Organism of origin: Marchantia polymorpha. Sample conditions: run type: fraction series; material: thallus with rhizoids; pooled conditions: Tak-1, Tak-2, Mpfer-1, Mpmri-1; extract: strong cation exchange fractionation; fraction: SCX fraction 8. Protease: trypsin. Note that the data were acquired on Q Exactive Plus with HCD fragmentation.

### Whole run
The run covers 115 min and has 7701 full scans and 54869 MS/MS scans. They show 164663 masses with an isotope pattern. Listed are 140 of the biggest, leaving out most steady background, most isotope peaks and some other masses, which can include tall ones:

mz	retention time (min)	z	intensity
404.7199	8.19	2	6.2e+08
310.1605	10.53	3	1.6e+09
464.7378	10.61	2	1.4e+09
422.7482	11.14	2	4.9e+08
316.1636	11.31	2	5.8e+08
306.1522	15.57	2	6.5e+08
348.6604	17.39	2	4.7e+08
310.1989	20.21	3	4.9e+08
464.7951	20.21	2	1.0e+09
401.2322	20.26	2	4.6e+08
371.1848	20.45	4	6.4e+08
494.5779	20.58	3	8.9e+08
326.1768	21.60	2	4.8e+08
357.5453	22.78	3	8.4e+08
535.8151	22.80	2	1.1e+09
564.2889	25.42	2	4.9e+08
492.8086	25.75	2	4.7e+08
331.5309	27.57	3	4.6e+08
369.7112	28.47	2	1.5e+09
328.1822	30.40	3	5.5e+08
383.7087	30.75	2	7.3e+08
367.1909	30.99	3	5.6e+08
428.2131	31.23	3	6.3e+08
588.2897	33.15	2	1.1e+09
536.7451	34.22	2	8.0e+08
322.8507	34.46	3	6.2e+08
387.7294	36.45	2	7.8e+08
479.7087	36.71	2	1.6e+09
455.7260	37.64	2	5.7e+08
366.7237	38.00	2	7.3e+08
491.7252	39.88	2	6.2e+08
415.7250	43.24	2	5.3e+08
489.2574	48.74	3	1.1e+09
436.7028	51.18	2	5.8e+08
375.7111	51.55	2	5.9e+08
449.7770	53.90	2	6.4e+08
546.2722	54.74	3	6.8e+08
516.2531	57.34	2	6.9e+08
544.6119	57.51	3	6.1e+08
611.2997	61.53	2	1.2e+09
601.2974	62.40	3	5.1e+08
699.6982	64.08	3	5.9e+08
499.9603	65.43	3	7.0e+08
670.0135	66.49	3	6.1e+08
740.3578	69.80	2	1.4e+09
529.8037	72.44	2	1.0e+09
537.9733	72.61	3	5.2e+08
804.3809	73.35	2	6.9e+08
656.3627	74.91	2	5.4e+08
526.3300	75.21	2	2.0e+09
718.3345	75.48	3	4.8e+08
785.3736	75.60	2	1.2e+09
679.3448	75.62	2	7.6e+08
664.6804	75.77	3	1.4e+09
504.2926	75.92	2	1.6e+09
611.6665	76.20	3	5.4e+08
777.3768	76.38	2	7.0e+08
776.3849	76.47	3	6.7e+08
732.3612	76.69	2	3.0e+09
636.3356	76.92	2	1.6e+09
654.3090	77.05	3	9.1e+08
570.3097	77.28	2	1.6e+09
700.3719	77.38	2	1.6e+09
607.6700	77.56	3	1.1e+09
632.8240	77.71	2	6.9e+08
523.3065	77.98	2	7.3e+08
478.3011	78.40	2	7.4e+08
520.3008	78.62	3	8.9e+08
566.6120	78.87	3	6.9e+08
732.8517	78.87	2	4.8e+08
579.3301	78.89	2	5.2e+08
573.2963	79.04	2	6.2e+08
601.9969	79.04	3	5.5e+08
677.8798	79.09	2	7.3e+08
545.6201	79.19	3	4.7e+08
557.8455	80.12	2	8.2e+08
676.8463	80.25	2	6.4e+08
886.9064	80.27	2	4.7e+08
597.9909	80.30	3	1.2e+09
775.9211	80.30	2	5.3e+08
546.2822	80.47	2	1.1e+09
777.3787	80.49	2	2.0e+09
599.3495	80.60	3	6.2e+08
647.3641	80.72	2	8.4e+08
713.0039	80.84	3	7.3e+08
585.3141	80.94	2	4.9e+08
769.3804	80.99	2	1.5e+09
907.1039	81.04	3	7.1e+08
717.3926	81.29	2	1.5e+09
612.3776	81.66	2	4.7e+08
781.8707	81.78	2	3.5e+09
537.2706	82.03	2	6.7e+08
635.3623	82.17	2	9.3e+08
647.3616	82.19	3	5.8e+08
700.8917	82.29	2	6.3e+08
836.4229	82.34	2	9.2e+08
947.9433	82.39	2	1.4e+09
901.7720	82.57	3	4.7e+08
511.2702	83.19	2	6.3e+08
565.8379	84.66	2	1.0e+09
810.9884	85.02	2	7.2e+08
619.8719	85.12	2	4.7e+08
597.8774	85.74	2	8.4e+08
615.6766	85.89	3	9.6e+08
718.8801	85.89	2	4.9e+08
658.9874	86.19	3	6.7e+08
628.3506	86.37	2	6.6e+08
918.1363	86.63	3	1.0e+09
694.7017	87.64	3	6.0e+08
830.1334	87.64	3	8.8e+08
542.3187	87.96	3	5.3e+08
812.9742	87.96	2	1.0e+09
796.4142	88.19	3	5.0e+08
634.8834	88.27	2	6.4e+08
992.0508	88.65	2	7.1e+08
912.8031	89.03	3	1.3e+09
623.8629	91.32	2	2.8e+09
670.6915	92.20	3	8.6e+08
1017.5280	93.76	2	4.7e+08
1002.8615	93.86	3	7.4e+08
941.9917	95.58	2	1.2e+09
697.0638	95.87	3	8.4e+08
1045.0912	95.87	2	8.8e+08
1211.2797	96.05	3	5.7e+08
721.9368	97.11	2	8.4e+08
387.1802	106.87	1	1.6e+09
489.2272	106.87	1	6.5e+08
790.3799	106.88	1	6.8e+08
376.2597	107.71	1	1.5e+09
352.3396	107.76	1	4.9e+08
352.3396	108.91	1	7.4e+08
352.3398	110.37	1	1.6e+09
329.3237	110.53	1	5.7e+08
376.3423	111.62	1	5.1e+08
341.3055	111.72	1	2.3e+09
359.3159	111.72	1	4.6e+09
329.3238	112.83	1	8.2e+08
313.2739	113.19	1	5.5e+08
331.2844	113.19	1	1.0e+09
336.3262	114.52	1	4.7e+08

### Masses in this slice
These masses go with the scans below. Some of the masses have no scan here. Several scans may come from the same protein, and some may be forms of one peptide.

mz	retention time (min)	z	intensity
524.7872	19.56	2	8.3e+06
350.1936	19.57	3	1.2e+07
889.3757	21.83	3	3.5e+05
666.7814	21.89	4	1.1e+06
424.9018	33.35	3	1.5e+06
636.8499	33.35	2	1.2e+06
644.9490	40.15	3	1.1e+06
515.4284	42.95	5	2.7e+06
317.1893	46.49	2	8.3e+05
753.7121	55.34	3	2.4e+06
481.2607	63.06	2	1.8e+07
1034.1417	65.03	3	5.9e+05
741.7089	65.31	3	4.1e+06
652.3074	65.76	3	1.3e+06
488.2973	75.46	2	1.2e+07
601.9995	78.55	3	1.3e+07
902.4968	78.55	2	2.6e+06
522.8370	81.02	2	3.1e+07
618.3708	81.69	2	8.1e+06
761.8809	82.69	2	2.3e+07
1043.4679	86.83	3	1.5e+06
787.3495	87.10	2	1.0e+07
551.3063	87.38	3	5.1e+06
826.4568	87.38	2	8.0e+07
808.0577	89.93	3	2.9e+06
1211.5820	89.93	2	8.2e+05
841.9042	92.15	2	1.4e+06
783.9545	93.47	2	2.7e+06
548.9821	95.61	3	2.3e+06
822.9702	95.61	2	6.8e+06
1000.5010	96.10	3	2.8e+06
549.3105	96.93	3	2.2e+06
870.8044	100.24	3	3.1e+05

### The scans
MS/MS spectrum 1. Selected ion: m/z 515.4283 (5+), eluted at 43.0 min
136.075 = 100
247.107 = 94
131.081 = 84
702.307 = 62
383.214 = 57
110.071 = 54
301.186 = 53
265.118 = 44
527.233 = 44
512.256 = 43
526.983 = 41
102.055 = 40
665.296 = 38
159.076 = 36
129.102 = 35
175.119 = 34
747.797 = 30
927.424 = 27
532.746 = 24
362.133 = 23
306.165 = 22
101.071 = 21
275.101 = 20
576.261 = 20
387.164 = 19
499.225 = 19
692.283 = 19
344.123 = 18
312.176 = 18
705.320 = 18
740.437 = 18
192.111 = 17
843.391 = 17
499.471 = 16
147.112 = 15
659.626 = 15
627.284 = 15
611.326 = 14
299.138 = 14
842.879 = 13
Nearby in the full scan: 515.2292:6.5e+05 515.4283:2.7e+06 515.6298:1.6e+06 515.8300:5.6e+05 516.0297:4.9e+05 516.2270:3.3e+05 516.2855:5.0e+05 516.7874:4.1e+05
Best candidate: EYSAQN(+0.98)GHGAEYLSHGSGDVEAHR picked at isotope +1 [0.85]
Source protein: Branchpoint-bridging protein (AXG93_3873s1390, A0A176VJT5)
Assignments: Q immonium 101.071, a1 102.055, H immonium 110.071, int. SA-CO 131.081, Y immonium 136.075, int. SA 159.076, y1 175.119, y3 2+ 192.111, a2 265.118, b2-H2O 275.101, y5 2+ 306.165, y2 312.176, b3-H2O 362.133, y3 383.214, y4 512.256, y10 2+ 532.746, y11 2+ 576.261, y5 611.326, y19 3+ 665.296, y16 2+ 842.879, y9 927.424

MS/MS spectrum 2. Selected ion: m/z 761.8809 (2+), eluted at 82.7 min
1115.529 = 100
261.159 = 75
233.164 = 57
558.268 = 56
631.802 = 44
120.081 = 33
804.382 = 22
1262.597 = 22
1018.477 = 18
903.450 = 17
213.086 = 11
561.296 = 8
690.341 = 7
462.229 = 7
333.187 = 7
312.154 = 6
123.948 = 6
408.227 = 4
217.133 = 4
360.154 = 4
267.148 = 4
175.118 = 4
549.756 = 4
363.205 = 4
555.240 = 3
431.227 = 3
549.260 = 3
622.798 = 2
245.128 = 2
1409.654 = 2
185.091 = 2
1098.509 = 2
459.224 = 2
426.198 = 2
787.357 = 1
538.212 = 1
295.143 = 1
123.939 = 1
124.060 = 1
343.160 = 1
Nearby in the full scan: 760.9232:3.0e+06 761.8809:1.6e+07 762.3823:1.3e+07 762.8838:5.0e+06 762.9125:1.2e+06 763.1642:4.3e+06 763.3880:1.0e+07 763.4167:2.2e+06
Best candidate: IFFPDVNEVESAR [0.99]
Source protein: DUF1995 domain-containing protein (AXG93_3457s1450, A0A176VZG5)
Assignments: F immonium 120.081, y1 175.118, int. PD-CO 185.091, int. PD 213.086, int. FP-CO 217.133, a2 233.164, int. FP 245.128, b2 261.159, int. FF-CO 267.148, int. FF 295.143, int. PDV 312.154, y3 333.187, int. VNE 343.160, int. FPD 360.154, b3 408.227, int. PDVN 426.198, int. FPDV 459.224, y4 462.229, y10-H2O 2+ 549.260, y10-NH3 2+ 549.756, int. PDVNE 555.240, y10 2+ 558.268, y5 561.296, y11-H2O 2+ 622.798, y11 2+ 631.802, y6 690.341, y7-NH3 787.357, y7 804.382, y8 903.450, y9 1018.477, y10-NH3 1098.509, y10 1115.529, y11 1262.597, y12 1409.654

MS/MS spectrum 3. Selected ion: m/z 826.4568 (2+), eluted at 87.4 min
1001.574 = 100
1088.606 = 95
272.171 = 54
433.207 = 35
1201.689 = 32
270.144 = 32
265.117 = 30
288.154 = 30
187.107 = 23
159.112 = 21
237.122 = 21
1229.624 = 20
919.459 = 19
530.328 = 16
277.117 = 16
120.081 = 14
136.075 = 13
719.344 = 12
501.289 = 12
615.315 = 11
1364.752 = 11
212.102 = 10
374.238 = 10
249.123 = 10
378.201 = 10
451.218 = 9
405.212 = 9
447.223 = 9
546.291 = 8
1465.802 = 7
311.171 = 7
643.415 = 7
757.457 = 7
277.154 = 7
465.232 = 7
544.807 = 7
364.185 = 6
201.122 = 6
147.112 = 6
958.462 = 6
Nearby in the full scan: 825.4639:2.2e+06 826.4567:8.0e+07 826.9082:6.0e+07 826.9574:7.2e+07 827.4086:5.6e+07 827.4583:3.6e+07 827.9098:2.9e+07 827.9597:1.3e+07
Best candidate: SVTYLSPFNLGVQVK [0.99]
Source protein: GDSL esterase/lipase (AXG93_1504s1270, A0A176VNT9)
Assignments: F immonium 120.081, Y immonium 136.075, y1 147.112, a2 159.112, b2 187.107, int. VT 201.122, int. TY-CO 237.122, int. TY 265.117, b3-H2O 270.144, int. YL 277.154, b3 288.154, int. VTY 364.185, y3 374.238, int. TYL 378.201, b4-H2O 433.207, b4 451.218, int. TYLS 465.232, y9 2+ 501.289, y5 530.328, y10 2+ 544.807, b5-H2O 546.291, y6 643.415, y7 757.457, y9 1001.574, y10 1088.606, y11 1201.689, y12 1364.752, y13 1465.802

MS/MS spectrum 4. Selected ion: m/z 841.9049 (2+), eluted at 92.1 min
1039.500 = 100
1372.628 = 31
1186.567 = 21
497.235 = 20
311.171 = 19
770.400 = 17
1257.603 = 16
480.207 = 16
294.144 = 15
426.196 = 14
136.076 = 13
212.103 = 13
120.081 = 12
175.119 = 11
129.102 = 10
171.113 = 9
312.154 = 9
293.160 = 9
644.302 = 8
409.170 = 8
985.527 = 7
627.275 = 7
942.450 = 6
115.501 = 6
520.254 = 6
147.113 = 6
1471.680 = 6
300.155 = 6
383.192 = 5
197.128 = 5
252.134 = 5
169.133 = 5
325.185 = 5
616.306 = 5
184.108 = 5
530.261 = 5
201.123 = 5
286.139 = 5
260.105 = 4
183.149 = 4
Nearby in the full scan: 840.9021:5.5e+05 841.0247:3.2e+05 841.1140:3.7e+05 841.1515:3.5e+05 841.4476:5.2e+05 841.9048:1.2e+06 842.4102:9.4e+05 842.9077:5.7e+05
Best candidate: NPVDAFPGDAVFFMR [0.99]
Source protein: ABC1 atypical kinase-like domain-containing protein (AXG93_3960s1450, A0A176VH72)
Assignments: F immonium 120.081, int. PV-CO 169.133, int. AV 171.113, y1 175.119, a2 184.108, int. PV 197.128, b2 212.103, int. VDA 286.139, b3-H2O 293.160, b3-NH3 294.144, b3 311.171, int. PVD 312.154, int. PVDA 383.192, b4-NH3 409.170, b4 426.196, b5-NH3 480.207, b5 497.235, y9 2+ 520.254, int. PVDAF 530.261, a6 616.306, b6-NH3 627.275, b6 644.302, y6 770.400, y8 942.450, y9 1039.500, y10 1186.567, y11 1257.603, y12 1372.628

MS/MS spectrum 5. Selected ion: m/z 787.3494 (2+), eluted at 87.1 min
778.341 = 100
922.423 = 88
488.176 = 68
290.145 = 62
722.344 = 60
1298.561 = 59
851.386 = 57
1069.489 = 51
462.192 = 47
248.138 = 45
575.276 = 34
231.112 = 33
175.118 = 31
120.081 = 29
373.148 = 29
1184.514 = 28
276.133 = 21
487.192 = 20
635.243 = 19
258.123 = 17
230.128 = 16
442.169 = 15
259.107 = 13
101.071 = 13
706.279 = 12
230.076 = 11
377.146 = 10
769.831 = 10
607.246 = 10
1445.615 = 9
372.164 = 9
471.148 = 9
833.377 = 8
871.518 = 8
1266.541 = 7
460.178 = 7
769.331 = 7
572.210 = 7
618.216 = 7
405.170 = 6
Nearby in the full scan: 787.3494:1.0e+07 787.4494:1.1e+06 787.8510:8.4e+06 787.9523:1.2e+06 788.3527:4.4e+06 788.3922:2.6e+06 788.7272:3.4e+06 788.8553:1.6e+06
Best candidate: QFNDFAEFLGDDR [0.99]
Source protein: PPIase cyclophilin-type domain-containing protein (Mp_7g05330, A0AAF6BWD2)
Assignments: a1 101.071, F immonium 120.081, y1 175.118, int. ND 230.076, a2 248.138, b2-H2O 258.123, b2-NH3 259.107, b2 276.133, y2 290.145, b3-H2O 372.164, b3-NH3 373.148, int. FND 377.146, y3 405.170, y4 462.192, b4-H2O 487.192, b4-NH3 488.176, y5 575.276, b5-NH3 635.243, b6-NH3 706.279, y6 722.344, precursor-H2O 2+ 778.341, y7-H2O 833.377, y7 851.386, y8 922.423, y9 1069.489, y10 1184.514, b11-H2O 1266.541, y11 1298.561, y12 1445.615

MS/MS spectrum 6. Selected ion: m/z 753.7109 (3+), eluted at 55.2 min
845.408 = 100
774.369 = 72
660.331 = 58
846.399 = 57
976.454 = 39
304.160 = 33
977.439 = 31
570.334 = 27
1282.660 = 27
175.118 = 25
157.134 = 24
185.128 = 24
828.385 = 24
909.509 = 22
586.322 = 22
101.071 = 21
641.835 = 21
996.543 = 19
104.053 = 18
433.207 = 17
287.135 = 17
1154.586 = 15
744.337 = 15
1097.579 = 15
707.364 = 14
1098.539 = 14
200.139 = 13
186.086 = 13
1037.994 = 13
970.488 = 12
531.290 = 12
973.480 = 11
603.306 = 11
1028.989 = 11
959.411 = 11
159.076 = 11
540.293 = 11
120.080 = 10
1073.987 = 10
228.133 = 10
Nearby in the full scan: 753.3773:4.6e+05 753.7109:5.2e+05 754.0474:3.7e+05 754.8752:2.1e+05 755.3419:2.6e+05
Best candidate: LAQTRPLESTGQMANGGLEER picked at isotope +1 [0.99]
Source protein: ABC1 atypical kinase-like domain-containing protein (AXG93_3960s1450, A0A176VH72)
Assignments: Q immonium 101.071, M immonium 104.053, a2 157.134, int. TG 159.076, y1 175.118, b2 185.128, int. GQ 186.086, int. GGL 228.133, y2-NH3 287.135, y2 304.160, y3 433.207, b10-H2O 2+ 540.293, b5 570.334, y5 603.306, b12 2+ 641.835, y6 660.331, b13 2+ 707.364, y7 774.369, y8-NH3 828.385, y8 845.408, b8 909.509, y9-NH3 959.411, y18 2+ 973.480, y9 976.454, b9 996.543, y19-NH3 2+ 1028.989, b10 1097.579, b12 1282.660

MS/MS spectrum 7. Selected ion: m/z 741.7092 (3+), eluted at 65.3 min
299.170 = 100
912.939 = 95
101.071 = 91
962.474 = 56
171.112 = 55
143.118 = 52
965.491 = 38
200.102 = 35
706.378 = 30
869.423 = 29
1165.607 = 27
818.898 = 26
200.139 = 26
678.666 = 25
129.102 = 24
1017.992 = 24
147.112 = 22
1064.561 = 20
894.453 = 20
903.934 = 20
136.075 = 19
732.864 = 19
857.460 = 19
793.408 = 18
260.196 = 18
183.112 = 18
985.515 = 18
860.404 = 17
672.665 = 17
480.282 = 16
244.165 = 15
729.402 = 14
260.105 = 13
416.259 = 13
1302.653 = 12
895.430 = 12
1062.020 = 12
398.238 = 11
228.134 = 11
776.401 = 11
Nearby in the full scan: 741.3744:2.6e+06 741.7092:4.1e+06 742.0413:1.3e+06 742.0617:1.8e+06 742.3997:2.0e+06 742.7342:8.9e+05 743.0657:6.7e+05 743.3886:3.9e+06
Best candidate: VAQVSTGNYHTVATSPEGYLK picked at isotope +1 [0.99]
Source protein: F-box domain-containing protein (Mp_4g02880, A0AAF6B5N8)
Assignments: Q immonium 101.071, y1-H2O 129.102, Y immonium 136.075, a2 143.118, y1 147.112, b2 171.112, int. AQ 200.102, int. QV-CO 200.139, int. QV 228.134, y2 260.196, b3 299.170, b4 398.238, y4 480.282, y6 706.378, y7 793.408, y15 2+ 818.898, y16 2+ 869.423, y8 894.453, y17-H2O 2+ 903.934, y17 2+ 912.939, y18 2+ 962.474, y9 965.491, y19-NH3 2+ 1017.992, y20 2+ 1062.020, y10 1064.561, y11 1165.607, y12 1302.653

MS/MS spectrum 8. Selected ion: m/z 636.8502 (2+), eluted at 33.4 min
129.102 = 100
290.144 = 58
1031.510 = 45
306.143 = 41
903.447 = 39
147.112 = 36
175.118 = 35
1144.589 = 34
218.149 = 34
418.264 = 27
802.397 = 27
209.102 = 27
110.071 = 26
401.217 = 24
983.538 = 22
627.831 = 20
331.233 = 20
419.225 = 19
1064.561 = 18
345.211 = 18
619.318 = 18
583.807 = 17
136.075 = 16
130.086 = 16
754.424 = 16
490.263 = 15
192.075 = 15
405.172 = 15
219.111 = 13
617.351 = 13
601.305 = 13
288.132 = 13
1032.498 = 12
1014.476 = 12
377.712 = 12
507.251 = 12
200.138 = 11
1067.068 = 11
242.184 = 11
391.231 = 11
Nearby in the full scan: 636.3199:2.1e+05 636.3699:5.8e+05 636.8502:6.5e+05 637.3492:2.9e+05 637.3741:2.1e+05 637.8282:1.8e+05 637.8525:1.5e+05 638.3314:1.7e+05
Best candidate: KLQTGQVLDDR [0.99]
Source protein: Branchpoint-bridging protein (AXG93_3873s1390, A0A176VJT5)
Assignments: y1 175.118, b2 242.184, y2 290.144, y3 405.172, y9-H2O 2+ 507.251, precursor-H2O 2+ 627.831, y7 802.397, y8 903.447, b9 983.538, y9-NH3 1014.476, y9 1031.510, y10 1144.589

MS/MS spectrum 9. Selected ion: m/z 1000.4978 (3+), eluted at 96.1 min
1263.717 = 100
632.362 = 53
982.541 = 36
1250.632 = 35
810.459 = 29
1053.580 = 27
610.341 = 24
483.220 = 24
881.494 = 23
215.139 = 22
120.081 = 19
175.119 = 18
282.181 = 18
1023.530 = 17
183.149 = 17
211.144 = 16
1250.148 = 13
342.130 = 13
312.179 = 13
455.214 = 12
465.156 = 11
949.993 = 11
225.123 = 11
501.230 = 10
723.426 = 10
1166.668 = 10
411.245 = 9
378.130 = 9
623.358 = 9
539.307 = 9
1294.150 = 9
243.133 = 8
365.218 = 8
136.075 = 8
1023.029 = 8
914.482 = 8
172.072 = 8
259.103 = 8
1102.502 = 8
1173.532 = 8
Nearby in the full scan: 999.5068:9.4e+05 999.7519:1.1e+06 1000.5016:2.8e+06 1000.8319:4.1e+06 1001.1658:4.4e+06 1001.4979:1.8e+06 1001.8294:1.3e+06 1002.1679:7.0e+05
Best candidate: ELGNSPDELFASFDDVPLATASIAQVHR [0.99]
Source protein: ABC1 atypical kinase-like domain-containing protein (AXG93_3960s1450, A0A176VH72)
Assignments: F immonium 120.081, int. GN 172.072, y1 175.119, int. PL-CO 183.149, int. PL 211.144, a2 215.139, b2-H2O 225.123, b2 243.133, int. GNS 259.103, int. PLA 282.181, y2 312.179, int. PDE 342.130, int. FDD 378.130, y3 411.245, int. PDEL 455.214, b5-H2O 483.220, b5 501.230, y4 539.307, y5 610.341, y12-H2O 2+ 623.358, y12 2+ 632.362, y6 723.426, y7 810.459, y8 881.494, y9 982.541, y19 2+ 1023.029, y19 2+ 13C 1023.530, y10 1053.580, b10 1102.502, y11 1166.668, b11 1173.532, y12 1263.717

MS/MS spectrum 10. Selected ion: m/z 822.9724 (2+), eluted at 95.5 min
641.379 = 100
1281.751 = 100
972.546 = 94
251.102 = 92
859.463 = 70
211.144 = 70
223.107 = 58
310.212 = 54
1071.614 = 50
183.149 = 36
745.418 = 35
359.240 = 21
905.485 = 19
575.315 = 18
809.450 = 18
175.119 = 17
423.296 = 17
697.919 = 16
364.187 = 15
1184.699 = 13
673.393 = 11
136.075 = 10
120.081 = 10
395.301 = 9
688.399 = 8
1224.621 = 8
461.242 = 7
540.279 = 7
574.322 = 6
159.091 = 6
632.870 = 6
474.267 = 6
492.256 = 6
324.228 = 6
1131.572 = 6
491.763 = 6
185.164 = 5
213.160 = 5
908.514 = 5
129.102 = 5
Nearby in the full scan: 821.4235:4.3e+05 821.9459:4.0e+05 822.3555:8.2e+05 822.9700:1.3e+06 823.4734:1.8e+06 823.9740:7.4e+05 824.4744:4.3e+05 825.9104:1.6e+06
Best candidate: SYLPLVINGITDAIR [0.99]
Source protein: GDSL esterase/lipase (AXG93_1504s1270, A0A176VNT9)
Assignments: Y immonium 136.075, y1 175.119, int. LP-CO 183.149, int. LV-CO 185.164, int. LP 211.144, int. LV 213.160, a2 223.107, b2 251.102, int. PLV 310.212, int. LPL 324.228, y3 359.240, b3 364.187, int. LPLV 423.296, b4 461.242, y4 474.267, b5 574.322, y5 575.315, y12-NH3 2+ 632.870, y12 2+ 641.379, b6 673.393, y6 688.399, y13 2+ 697.919, y7 745.418, y8 859.463, y9 972.546, y10 1071.614, y11 1184.699, y12 1281.751

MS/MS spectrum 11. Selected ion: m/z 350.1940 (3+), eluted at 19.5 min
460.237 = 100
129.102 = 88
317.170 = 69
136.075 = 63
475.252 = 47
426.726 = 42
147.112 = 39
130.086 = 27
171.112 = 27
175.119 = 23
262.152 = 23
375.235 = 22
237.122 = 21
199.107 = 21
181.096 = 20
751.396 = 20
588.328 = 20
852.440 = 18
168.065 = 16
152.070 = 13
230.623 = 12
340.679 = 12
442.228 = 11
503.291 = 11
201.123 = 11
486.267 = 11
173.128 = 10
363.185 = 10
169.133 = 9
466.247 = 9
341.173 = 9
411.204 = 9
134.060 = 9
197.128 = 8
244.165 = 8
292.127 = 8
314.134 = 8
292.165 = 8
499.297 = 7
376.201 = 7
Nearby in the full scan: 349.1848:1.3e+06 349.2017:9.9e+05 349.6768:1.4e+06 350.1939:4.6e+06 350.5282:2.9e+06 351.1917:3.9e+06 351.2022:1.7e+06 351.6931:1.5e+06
Best candidate: VPTYKPSEK [0.99]
Source protein: PPIase cyclophilin-type domain-containing protein (Mp_7g05330, A0AAF6BWD2)
Assignments: y1-H2O 129.102, y1-NH3 130.086, Y immonium 136.075, y1 147.112, a2 169.133, int. PT-CO 171.112, int. PT-H2O 181.096, b2 197.128, int. PT 199.107, y4 2+ 230.623, int. YK 292.165, int. PSE 314.134, y8 3+ 317.170, y3 363.185, y6 2+ 376.201, y7 2+ 426.726, y4-H2O 442.228, y4 460.237, y8-H2O 2+ 466.247, y8 2+ 475.252, y5 588.328, y6 751.396, y7 852.440

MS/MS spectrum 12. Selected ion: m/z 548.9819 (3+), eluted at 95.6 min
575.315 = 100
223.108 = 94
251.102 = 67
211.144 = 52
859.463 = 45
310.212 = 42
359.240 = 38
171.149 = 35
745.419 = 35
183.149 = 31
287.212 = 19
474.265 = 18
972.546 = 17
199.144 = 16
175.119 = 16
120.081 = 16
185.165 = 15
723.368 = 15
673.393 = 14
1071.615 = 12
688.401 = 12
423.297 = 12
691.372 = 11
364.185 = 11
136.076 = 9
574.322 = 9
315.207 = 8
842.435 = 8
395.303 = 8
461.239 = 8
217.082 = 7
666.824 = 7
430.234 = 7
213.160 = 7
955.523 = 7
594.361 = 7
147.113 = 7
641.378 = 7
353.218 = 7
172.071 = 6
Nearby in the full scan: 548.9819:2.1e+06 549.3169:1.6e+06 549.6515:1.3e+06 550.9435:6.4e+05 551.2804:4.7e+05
The same neutral mass as scan 10, in a different charge state and at about the same time. Shared peaks include scan 10's y4, y5, y6, y7, y8, y9, y10 and y12 2+.
Best candidate: SYLPLVINGITDAIR [0.99]
Source protein: GDSL esterase/lipase (AXG93_1504s1270, A0A176VNT9)
Assignments: Y immonium 136.076, int. NG 172.071, y1 175.119, int. LP-CO 183.149, int. LV-CO 185.165, int. LP 211.144, int. LV 213.160, int. TD 217.082, a2 223.108, b2 251.102, int. PLV 310.212, y3 359.240, b3 364.185, int. LPLV 423.297, y8 2+ 430.234, b4 461.239, y4 474.265, b5 574.322, y5 575.315, int. PLVING 594.361, y12 2+ 641.378, b6 673.393, y6 688.401, y7 745.419, y8-NH3 842.435, y8 859.463, y9-NH3 955.523, y9 972.546, y10 1071.615

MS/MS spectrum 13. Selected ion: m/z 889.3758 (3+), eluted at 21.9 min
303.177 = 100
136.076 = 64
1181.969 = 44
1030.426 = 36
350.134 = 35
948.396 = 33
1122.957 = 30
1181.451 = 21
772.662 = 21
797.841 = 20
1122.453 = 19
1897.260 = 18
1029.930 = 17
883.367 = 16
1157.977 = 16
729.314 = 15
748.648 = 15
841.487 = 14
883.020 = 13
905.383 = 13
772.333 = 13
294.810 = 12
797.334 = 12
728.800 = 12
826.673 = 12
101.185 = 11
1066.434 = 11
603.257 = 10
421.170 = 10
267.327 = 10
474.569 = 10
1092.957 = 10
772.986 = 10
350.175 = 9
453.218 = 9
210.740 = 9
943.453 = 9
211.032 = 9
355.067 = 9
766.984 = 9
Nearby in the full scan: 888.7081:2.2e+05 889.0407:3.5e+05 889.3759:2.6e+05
Best candidate: DAYAGQYSSQHGGHGEDRGSEGDQR picked at isotope +2 [0.90]
Source protein: Branchpoint-bridging protein (AXG93_3873s1390, A0A176VJT5)
Assignments: Y immonium 136.076, y2 303.177, b3 350.134, b4 421.170, y11 2+ 603.257, y14 2+ 728.800, y15 2+ 797.334, y15 2+ 13C 797.841, precursor-NH3 3+ 883.020, y18 2+ 948.396, y19 2+ 1029.930, y19 2+ 13C 1030.426, y21 2+ 1122.453, y21 2+ 13C 1122.957, y22 2+ 1157.977, b23 2+ 1181.451

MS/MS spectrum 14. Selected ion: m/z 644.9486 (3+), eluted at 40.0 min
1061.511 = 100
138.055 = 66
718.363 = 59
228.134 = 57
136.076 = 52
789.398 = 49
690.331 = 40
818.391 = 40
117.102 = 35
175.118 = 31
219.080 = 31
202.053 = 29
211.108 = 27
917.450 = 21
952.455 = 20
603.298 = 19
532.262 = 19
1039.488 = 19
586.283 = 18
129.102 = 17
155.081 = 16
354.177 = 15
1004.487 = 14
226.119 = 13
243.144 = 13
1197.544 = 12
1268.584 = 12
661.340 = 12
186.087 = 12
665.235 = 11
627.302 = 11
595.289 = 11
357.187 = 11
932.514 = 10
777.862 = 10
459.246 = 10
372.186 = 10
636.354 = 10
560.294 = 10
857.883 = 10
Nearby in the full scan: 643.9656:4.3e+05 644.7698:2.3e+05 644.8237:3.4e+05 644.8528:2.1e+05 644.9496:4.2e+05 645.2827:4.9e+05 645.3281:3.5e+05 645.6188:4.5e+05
Best candidate: AM(+15.99)C(+57.02)TGQAGTSYAGTTFHR [0.99]
Source protein: PPIase cyclophilin-type domain-containing protein (Mp_7g05330, A0AAF6BWD2)
Assignments: Y immonium 136.076, b2-CH4SO 155.081, y1 175.118, b2 219.080, y3 459.246, y4 560.294, y5 661.340, b6 665.235, y6 718.363, y15 2+ 777.862, y7 789.398, y16 2+ 857.883, y8 952.455, y9 1039.488, y11 1197.544, y12 1268.584
Likely interfering peptide: VQGSVQSAGGWGR/2 at m/z 644.82, with b2 228.134, b4 372.186, y5 532.262, y6 603.298, y7 690.331, y8 818.391, y9 917.450, y10 1004.487, y11 1061.511

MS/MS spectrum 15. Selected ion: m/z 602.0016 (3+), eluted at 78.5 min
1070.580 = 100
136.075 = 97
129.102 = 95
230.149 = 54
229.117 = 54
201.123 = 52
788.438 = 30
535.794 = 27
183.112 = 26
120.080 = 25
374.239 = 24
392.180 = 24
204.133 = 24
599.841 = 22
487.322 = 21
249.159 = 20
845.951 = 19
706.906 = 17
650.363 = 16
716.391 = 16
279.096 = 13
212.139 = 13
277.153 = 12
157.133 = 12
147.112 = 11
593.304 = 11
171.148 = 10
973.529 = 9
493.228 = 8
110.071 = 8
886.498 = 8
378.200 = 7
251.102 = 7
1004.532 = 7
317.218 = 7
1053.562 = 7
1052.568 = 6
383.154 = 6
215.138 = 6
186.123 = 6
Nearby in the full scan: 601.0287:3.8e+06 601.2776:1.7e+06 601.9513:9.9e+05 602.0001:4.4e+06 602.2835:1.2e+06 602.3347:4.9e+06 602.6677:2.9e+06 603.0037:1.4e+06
Best candidate: LDYLTKPSGLNDIGLGK [0.99]
Source protein: DUF1995 domain-containing protein (AXG93_3457s1450, A0A176VZG5)
Assignments: y1-H2O 129.102, Y immonium 136.075, y1 147.112, y2-H2O 186.123, a2 201.123, y2 204.133, int. TK-H2O 212.139, int. LT 215.138, b2 229.117, int. TK 230.149, int. YL-CO 249.159, int. DY-CO 251.102, int. YL 277.153, int. DY 279.096, y3 317.218, y4 374.239, int. YLT 378.200, b3 392.180, y5 487.322, int. DYLT 493.228, y11 2+ 535.794, b11-NH3 2+ 593.304, y12 2+ 599.841, y13 2+ 650.363, y14 2+ 706.906, y7 716.391, y15 2+ 788.438, y16 2+ 845.951, y9 886.498, y10 973.529, y11-H2O 1052.568, y11-NH3 1053.562, y11 1070.580

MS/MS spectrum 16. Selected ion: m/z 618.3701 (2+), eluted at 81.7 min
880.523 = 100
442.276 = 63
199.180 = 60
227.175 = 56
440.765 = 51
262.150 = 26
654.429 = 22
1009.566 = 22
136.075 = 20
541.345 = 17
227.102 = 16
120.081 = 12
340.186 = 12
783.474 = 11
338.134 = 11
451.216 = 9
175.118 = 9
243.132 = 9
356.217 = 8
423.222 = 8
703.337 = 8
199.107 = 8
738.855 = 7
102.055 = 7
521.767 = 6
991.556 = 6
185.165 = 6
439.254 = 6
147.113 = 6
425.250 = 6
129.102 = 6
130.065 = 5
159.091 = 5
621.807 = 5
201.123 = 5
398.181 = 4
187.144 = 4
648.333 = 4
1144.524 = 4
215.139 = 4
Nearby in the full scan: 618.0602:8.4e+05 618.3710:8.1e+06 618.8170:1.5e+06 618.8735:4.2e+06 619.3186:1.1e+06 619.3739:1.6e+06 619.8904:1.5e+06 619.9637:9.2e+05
Best candidate: ILEPELVPGLR [0.99]
Source protein: F-box domain-containing protein (Mp_4g02880, A0AAF6B5N8)
Assignments: E immonium 102.055, y1 175.118, int. EP-CO 199.107, a2 199.180, int. LE-CO 215.139, int. EP 227.102, b2 227.175, int. LE 243.132, int. LEP 340.186, b3 356.217, y4-NH3 425.250, int. PELV 439.254, y8 2+ 440.765, y4 442.276, y5 541.345, y6 654.429, y7 783.474, y8 880.523, y9-H2O 991.556, y9 1009.566

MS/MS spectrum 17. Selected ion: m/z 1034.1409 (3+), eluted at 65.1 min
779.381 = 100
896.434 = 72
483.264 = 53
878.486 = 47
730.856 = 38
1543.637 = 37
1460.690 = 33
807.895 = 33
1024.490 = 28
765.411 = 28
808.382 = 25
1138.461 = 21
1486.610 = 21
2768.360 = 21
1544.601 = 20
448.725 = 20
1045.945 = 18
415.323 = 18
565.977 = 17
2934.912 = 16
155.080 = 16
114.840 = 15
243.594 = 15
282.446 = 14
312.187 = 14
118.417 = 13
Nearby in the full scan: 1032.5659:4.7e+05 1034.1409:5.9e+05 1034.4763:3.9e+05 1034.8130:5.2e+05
Best candidate: GPPPHYGGPYN(+0.98)GYQGPPPNQGAPQGMPGGPR [0.55]
Source protein: Branchpoint-bridging protein (AXG93_3873s1390, A0A176VJT5), if the peptide is right
Assignments: b2 155.080, y9 2+ 448.725, y5 483.264, y15 2+ 730.856, y16 2+ 779.381, y17 2+ 807.895, y9 896.434, y11 1024.490, y15 1460.690, b14 1486.610, b15 1543.637

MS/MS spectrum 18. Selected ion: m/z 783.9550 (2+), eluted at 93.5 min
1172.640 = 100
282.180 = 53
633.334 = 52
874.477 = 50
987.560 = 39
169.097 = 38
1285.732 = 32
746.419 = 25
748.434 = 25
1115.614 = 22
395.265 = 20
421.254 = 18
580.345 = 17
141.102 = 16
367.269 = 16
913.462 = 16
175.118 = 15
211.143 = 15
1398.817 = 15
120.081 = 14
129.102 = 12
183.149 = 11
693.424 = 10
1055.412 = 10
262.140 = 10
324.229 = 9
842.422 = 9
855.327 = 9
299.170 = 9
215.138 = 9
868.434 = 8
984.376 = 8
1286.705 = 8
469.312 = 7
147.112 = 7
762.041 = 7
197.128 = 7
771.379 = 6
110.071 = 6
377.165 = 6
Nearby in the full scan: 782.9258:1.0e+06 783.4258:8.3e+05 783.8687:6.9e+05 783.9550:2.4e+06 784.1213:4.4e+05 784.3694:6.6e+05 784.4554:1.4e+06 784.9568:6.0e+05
Best candidate: APLLGQIQLPDFVR [0.99]
Source protein: Branchpoint-bridging protein (AXG93_3873s1390, A0A176VJT5)
Assignments: F immonium 120.081, a2 141.102, b2 169.097, y1 175.118, int. PL-CO 183.149, int. PL 211.143, b3 282.180, int. LGQ 299.170, int. PLL 324.229, a4 367.269, b4 395.265, y3 421.254, b6 580.345, y5 633.334, b7 693.424, y6 746.419, y13 2+ 748.434, y7 874.477, y8 987.560, y9 1115.614, y10 1172.640, y11 1285.732, y12 1398.817

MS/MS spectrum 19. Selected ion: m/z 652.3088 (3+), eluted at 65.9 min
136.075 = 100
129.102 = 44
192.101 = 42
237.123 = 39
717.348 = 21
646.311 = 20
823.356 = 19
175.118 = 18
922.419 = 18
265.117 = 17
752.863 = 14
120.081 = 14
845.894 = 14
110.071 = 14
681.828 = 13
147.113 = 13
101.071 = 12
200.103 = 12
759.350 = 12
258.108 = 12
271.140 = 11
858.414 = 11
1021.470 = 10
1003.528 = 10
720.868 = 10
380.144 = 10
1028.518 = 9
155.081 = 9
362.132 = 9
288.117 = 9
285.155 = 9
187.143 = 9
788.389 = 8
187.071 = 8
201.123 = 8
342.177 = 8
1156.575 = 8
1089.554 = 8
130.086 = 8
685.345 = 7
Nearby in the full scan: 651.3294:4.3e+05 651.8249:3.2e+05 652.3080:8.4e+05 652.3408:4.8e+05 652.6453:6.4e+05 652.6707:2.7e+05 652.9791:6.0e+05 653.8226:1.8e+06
Best candidate: YTDAAAAAQAVVHM(+15.99)NSYR [0.99]
Source protein: Branchpoint-bridging protein (AXG93_3873s1390, A0A176VJT5)
Assignments: Q immonium 101.071, H immonium 110.071, Y immonium 136.075, y1 175.118, int. DA 187.071, int. AQ 200.103, a2 237.123, int. DAA 258.108, b2 265.117, int. AAQ 271.140, int. AAAA 285.155, int. TDA 288.117, int. AAAQ 342.177, b3-H2O 362.132, b3 380.144, y11 2+ 646.311, y12 2+ 681.828, y13-CH4SO 2+ 685.345, y13 2+ 717.348, y14-CH4SO 2+ 720.868, y14 2+ 752.863, y6-CH4SO 759.350, y15 2+ 788.389, y6 823.356, y16 2+ 845.894, y7-CH4SO 858.414, y7 922.419, y8 1021.470, y9-CH4SO 1028.518, y10-CH4SO 1156.575

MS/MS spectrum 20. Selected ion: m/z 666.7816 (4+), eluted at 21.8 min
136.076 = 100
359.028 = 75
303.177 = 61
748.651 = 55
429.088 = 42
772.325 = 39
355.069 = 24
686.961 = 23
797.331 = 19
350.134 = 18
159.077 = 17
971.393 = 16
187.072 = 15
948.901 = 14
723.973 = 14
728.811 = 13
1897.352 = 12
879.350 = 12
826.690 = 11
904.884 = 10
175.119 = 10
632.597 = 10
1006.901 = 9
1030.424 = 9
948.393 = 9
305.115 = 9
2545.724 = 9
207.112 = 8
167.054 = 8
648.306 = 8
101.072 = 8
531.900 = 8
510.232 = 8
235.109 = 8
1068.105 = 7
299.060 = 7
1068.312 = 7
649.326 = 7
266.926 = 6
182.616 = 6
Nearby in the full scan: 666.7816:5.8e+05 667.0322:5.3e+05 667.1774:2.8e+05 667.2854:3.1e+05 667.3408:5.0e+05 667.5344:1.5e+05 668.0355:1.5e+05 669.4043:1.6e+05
Best candidate: DAYAGQYSSQHGGHGEDRGSEGDQR [0.90]
Source protein: Branchpoint-bridging protein (AXG93_3873s1390, A0A176VJT5)
Assignments: Q immonium 101.072, Y immonium 136.076, a2 159.077, y1 175.119, b2 187.072, int. AY-CO 207.112, int. AY 235.109, y2 303.177, b3 350.134, y9 2+ 510.232, y15 3+ 531.900, y18 3+ 632.597, y19 3+ 686.961, y14 2+ 728.811, y21 3+ 748.651, y22 3+ 772.325, y15 2+ 797.331, y23 3+ 826.690, y17 2+ 904.884, y18 2+ 948.393, y18 2+ 13C 948.901

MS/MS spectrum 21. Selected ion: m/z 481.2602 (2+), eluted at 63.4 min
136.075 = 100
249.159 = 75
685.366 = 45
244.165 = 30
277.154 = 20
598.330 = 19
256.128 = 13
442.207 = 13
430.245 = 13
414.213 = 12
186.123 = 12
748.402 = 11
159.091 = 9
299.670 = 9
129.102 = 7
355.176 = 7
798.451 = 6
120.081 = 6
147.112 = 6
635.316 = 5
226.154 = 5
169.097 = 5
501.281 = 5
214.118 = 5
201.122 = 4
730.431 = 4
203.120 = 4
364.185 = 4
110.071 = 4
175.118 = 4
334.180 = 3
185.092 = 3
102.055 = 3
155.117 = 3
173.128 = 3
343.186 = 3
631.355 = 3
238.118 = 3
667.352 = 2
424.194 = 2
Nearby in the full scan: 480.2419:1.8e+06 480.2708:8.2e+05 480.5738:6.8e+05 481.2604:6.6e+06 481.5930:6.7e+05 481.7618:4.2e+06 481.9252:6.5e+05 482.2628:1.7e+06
Best candidate: YLSPAWPK [0.99]
Source protein: GDSL esterase/lipase (AXG93_1504s1270, A0A176VNT9)
Assignments: y1-H2O 129.102, Y immonium 136.075, y1 147.112, W immonium 159.091, int. PA 169.097, int. LS-CO 173.128, int. SP 185.092, int. LS 201.122, y2-H2O 226.154, int. SPA-H2O 238.118, y2 244.165, a2 249.159, int. SPA 256.128, b2 277.154, y5 2+ 299.670, y6-H2O 2+ 334.180, y6 2+ 343.186, int. PAW 355.176, b3 364.185, y3 430.245, int. SPAW 442.207, y4 501.281, y5 598.330, y6-H2O 667.352, y6 685.366, y7 798.451

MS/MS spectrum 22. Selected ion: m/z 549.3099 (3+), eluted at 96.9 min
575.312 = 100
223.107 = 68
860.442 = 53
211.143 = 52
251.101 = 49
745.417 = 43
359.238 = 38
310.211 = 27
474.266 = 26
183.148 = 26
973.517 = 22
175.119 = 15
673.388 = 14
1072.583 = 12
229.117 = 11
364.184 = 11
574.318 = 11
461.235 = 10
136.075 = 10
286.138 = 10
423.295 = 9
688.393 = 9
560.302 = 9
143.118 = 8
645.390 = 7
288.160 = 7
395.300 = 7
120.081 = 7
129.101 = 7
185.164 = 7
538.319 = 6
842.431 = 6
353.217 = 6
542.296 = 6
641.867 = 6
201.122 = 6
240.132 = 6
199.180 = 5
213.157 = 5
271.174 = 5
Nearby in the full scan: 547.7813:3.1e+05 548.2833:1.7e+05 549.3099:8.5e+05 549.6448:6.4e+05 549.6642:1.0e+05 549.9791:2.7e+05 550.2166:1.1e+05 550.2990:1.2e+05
Relative to scan 10, the neutral mass is about 0.98 Da heavier. Shared peaks include that scan's b5, b6, y1, y3, y4, y5, y6 and y7. Shifted by that mass, divided by the ion's charge: that scan's y8 to 860.442, y9 to 973.517, y10 to 1072.583, y12 2+ to 641.867.
Best candidate: SYLPLVIN(+0.98)GITDAIR [0.99]
Source protein: GDSL esterase/lipase (AXG93_1504s1270, A0A176VNT9)
Assignments: Y immonium 136.075, y1 175.119, int. LP-CO 183.148, int. LV-CO 185.164, int. IN(+0.98)-CO 201.122, int. LP 211.143, int. LV 213.157, a2 223.107, int. IN(+0.98) 229.117, b2 251.101, y2-NH3 271.174, int. IN(+0.98)G 286.138, y5 2+ 288.160, int. PLV 310.211, y3 359.238, b3 364.184, int. LPLV 423.295, b4 461.235, y4 474.266, int. PLVIN(+0.98) 538.319, b5 574.318, y5 575.312, y12 2+ 641.867, a6 645.390, b6 673.388, y6 688.393, y7 745.417, y8-H2O 842.431, y8 860.442, y9 973.517, y10 1072.583

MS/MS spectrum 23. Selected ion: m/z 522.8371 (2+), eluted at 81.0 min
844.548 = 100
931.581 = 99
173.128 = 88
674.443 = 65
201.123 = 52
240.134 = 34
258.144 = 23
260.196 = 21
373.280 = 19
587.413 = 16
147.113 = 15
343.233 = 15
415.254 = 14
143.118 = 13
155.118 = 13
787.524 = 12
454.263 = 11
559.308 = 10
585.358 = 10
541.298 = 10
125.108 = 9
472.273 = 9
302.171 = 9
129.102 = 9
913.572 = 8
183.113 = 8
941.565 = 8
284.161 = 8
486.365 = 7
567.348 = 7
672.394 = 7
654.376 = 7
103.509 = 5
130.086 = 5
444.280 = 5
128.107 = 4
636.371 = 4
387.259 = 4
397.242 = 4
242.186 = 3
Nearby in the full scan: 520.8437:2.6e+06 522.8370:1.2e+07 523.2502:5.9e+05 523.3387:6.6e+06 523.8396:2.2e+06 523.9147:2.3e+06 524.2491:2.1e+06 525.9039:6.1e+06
Best candidate: LSGLSTLILK [0.99]
Source protein: Leucine-rich repeat-containing N-terminal plant-type domain-containing protein (AXG93_4476s1000, A0A176W419)
Assignments: y1-H2O 129.102, y1-NH3 130.086, y1 147.113, a2 173.128, b2-H2O 183.113, b2 201.123, b3-H2O 240.134, y2-H2O 242.186, b3 258.144, y2 260.196, int. LST-H2O 284.161, int. LST 302.171, y3 373.280, int. LSTL 415.254, y4 486.365, b6-H2O 541.298, b6 559.308, y5 587.413, b7-H2O 654.376, b7 672.394, y6 674.443, y7 787.524, y8 844.548, y9-H2O 913.572, y9 931.581

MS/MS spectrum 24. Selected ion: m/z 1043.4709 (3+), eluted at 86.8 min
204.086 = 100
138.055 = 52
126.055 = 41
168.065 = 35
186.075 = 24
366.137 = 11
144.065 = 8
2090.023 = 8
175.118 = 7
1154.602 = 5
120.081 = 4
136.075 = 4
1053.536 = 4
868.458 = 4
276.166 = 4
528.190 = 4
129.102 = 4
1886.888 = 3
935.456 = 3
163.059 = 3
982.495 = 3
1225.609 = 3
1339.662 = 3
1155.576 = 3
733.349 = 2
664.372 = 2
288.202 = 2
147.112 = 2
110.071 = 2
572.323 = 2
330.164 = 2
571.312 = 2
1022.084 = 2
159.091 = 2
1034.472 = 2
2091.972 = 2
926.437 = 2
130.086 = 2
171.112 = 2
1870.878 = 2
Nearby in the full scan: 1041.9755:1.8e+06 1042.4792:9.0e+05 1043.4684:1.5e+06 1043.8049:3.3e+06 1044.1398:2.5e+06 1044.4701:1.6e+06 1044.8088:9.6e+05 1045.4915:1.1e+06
Best candidate: no peptide assigned

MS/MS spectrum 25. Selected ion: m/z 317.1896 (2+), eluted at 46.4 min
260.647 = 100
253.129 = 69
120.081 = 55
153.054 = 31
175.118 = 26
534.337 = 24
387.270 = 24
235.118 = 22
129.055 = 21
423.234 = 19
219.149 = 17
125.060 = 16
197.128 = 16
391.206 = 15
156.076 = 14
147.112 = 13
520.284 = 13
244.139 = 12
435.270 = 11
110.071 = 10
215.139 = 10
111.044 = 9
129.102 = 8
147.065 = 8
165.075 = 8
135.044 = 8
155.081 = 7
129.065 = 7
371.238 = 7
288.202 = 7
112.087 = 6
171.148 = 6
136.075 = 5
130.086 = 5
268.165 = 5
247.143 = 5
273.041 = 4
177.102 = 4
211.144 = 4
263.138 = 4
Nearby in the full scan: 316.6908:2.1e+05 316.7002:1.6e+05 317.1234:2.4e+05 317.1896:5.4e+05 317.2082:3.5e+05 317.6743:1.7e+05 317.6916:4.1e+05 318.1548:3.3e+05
Best candidate: not identified

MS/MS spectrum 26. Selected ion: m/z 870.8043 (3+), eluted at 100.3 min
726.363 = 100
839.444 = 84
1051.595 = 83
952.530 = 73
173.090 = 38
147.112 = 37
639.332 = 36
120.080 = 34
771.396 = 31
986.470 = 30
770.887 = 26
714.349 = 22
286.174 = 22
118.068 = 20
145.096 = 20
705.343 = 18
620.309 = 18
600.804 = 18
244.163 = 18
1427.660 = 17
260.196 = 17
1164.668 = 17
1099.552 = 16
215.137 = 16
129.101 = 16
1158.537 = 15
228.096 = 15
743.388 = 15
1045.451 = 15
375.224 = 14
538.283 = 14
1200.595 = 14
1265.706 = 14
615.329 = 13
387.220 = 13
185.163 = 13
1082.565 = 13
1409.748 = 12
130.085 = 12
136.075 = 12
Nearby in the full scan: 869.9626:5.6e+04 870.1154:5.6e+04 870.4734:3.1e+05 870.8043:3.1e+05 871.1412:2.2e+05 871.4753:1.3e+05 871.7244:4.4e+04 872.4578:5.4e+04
Best candidate: TALTDLQNELTGSTIVLLSTYDLK picked at isotope +1 [0.99]
Source protein: GDSL esterase/lipase (AXG93_1504s1270, A0A176VNT9)
Assignments: y1-H2O 129.101, y1-NH3 130.085, Y immonium 136.075, a2 145.096, y1 147.112, b2 173.090, int. LT 215.137, y2 260.196, b3 286.174, y3 375.224, b4 387.220, y4 538.283, b6 615.329, y5 639.332, y6 726.363, b7 743.388, y7 839.444, y8 952.530, b9 986.470, y9 1051.595, b10 1099.552, y10 1164.668, b11 1200.595

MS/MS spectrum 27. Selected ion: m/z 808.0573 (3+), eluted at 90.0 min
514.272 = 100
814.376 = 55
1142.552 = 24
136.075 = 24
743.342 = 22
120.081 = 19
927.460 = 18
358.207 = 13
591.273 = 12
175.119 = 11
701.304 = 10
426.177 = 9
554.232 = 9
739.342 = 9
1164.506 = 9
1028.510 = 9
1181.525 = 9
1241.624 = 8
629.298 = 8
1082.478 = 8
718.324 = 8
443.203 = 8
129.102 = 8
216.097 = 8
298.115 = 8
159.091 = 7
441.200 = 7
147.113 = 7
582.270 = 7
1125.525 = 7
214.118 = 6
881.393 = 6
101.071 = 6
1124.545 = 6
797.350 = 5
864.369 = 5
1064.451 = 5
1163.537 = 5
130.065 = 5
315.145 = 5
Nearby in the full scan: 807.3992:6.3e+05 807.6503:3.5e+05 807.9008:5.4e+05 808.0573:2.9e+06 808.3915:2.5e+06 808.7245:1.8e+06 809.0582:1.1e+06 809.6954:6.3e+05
Best candidate: QWQQFYSNVVNTLANDPGNAR [0.99]
Source protein: GDSL esterase/lipase (AXG93_1504s1270, A0A176VNT9)
Assignments: a1 101.071, F immonium 120.081, Y immonium 136.075, W immonium 159.091, y1 175.119, int. NV 214.118, int. NT 216.097, b2-NH3 298.115, b2 315.145, b3-NH3 426.177, b3 443.203, y5 514.272, b4-NH3 554.232, y6 629.298, b5-NH3 701.304, b5 718.324, y7 743.342, y8-NH3 797.350, y8 814.376, b6-NH3 864.369, b6 881.393, y9 927.460, y10 1028.510, b8-H2O 1064.451, y11-H2O 1124.545, y11-NH3 1125.525, y11 1142.552, b9-NH3 1164.506, b9 1181.525, y12 1241.624

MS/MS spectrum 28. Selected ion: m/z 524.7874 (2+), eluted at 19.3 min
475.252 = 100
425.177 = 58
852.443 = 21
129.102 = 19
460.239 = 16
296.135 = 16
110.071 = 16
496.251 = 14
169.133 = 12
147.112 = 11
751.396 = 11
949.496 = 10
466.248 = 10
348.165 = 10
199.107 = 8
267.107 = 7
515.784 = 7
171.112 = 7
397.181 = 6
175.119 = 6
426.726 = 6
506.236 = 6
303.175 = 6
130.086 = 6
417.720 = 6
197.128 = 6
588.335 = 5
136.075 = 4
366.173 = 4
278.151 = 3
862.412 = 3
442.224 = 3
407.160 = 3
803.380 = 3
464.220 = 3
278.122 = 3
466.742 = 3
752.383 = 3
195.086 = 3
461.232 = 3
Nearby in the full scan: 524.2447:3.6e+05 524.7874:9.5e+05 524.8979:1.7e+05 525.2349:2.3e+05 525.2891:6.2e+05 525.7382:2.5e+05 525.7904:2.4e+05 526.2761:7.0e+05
Same neutral mass as scan 11, at another charge and at about the same time. Shared peaks include scan 11's b2, y1, y4, y5, y6, y7, y7 2+ and y8 2+.
Best candidate: VPTYKPSEK [0.99]
Source protein: PPIase cyclophilin-type domain-containing protein (Mp_7g05330, A0AAF6BWD2)
Assignments: y1-H2O 129.102, y1-NH3 130.086, Y immonium 136.075, y1 147.112, a2 169.133, int. PT-CO 171.112, b2 197.128, int. PT 199.107, y7-H2O 2+ 417.720, y7 2+ 426.726, y4-H2O 442.224, y4 460.239, y8-H2O 2+ 466.248, y8-NH3 2+ 466.742, y8 2+ 475.252, precursor-H2O 2+ 515.784, y5 588.335, y6 751.396, y7 852.443, y8 949.496

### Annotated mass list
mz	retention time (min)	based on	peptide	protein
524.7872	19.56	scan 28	VPTYKPSEK	PPIase cyclophilin-type domain-containing protein (A0AAF6BWD2)
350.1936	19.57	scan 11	VPTYKPSEK	PPIase cyclophilin-type domain-containing protein (A0AAF6BWD2)
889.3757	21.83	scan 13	DAYAGQYSSQHGGHGEDRGSEGDQR picked at isotope +2	Branchpoint-bridging protein (A0A176VJT5)
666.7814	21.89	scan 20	DAYAGQYSSQHGGHGEDRGSEGDQR	Branchpoint-bridging protein (A0A176VJT5)
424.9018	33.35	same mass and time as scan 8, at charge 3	KLQTGQVLDDR	Branchpoint-bridging protein (A0A176VJT5)
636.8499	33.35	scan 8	KLQTGQVLDDR	Branchpoint-bridging protein (A0A176VJT5)
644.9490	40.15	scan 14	AM(+15.99)C(+57.02)TGQAGTSYAGTTFHR	PPIase cyclophilin-type domain-containing protein (A0AAF6BWD2)
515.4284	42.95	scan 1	EYSAQN(+0.98)GHGAEYLSHGSGDVEAHR picked at isotope +1	Branchpoint-bridging protein (A0A176VJT5)
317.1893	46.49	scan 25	no label	-
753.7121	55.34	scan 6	LAQTRPLESTGQMANGGLEER picked at isotope +1	ABC1 atypical kinase-like domain-containing protein (A0A176VH72)
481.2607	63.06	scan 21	YLSPAWPK	GDSL esterase/lipase (A0A176VNT9)
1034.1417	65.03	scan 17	GPPPHYGGPYN(+0.98)GYQGPPPNQGAPQGMPGGPR (uncertain)	Branchpoint-bridging protein (A0A176VJT5), if the peptide is right
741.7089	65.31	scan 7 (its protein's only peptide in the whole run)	VAQVSTGNYHTVATSPEGYLK picked at isotope +1	F-box domain-containing protein (A0AAF6B5N8) (rests on one peptide)
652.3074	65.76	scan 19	YTDAAAAAQAVVHM(+15.99)NSYR	Branchpoint-bridging protein (A0A176VJT5)
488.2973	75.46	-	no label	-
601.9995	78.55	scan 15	LDYLTKPSGLNDIGLGK	DUF1995 domain-containing protein (A0A176VZG5)
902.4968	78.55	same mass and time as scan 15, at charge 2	LDYLTKPSGLNDIGLGK	DUF1995 domain-containing protein (A0A176VZG5)
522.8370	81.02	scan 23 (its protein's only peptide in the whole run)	LSGLSTLILK	Leucine-rich repeat-containing N-terminal plant-type domain-containing protein (A0A176W419) (rests on one peptide)
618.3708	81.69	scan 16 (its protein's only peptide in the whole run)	ILEPELVPGLR	F-box domain-containing protein (A0AAF6B5N8) (rests on one peptide)
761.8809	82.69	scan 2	IFFPDVNEVESAR	DUF1995 domain-containing protein (A0A176VZG5)
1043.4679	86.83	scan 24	no label	-
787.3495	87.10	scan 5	QFNDFAEFLGDDR	PPIase cyclophilin-type domain-containing protein (A0AAF6BWD2)
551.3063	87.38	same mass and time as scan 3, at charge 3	SVTYLSPFNLGVQVK	GDSL esterase/lipase (A0A176VNT9)
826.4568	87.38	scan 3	SVTYLSPFNLGVQVK	GDSL esterase/lipase (A0A176VNT9)
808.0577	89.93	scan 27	QWQQFYSNVVNTLANDPGNAR	GDSL esterase/lipase (A0A176VNT9)
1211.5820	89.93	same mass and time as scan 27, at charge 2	QWQQFYSNVVNTLANDPGNAR	GDSL esterase/lipase (A0A176VNT9)
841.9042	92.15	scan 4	NPVDAFPGDAVFFMR	ABC1 atypical kinase-like domain-containing protein (A0A176VH72)
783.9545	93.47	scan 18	APLLGQIQLPDFVR	Branchpoint-bridging protein (A0A176VJT5)
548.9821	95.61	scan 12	SYLPLVINGITDAIR	GDSL esterase/lipase (A0A176VNT9)
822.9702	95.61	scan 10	SYLPLVINGITDAIR	GDSL esterase/lipase (A0A176VNT9)
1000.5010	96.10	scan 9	ELGNSPDELFASFDDVPLATASIAQVHR	ABC1 atypical kinase-like domain-containing protein (A0A176VH72)
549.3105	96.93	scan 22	SYLPLVIN(+0.98)GITDAIR	GDSL esterase/lipase (A0A176VNT9)
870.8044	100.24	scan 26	TALTDLQNELTGSTIVLLSTYDLK picked at isotope +1	GDSL esterase/lipase (A0A176VNT9)

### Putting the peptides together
- Scans 1, 8, 13, 18, 19 and 20: 5 peptides of Branchpoint-bridging protein (AXG93_3873s1390, A0A176VJT5). These scans cover residues 56-79, 109-133, 240-253, 278-288 and 747-764 of its 1041 residues. Scan 17 may belong here too.
- Scans 2 and 15: 2 peptides of DUF1995 domain-containing protein (AXG93_3457s1450, A0A176VZG5). These scans cover residues 191-203 and 214-230 of its 377 residues.
- Scans 3, 10, 12, 21, 22, 26 and 27: 5 peptides of GDSL esterase/lipase (AXG93_1504s1270, A0A176VNT9). These scans cover residues 114-149, 185-199, 256-279 and 360-367 of its 377 residues.
- Scans 4, 6 and 9: 3 peptides of ABC1 atypical kinase-like domain-containing protein (AXG93_3960s1450, A0A176VH72). These scans cover residues 137-164, 441-455 and 728-748 of its 997 residues.
- Scans 5, 11, 14 and 28: 3 peptides of PPIase cyclophilin-type domain-containing protein (Mp_7g05330, A0AAF6BWD2). These scans cover residues 176-193, 300-308 and 311-323 of its 358 residues.
- Scans 7 and 16: 2 peptides of F-box domain-containing protein (Mp_4g02880, A0AAF6B5N8). These scans cover residues 416-447 of its 470 residues.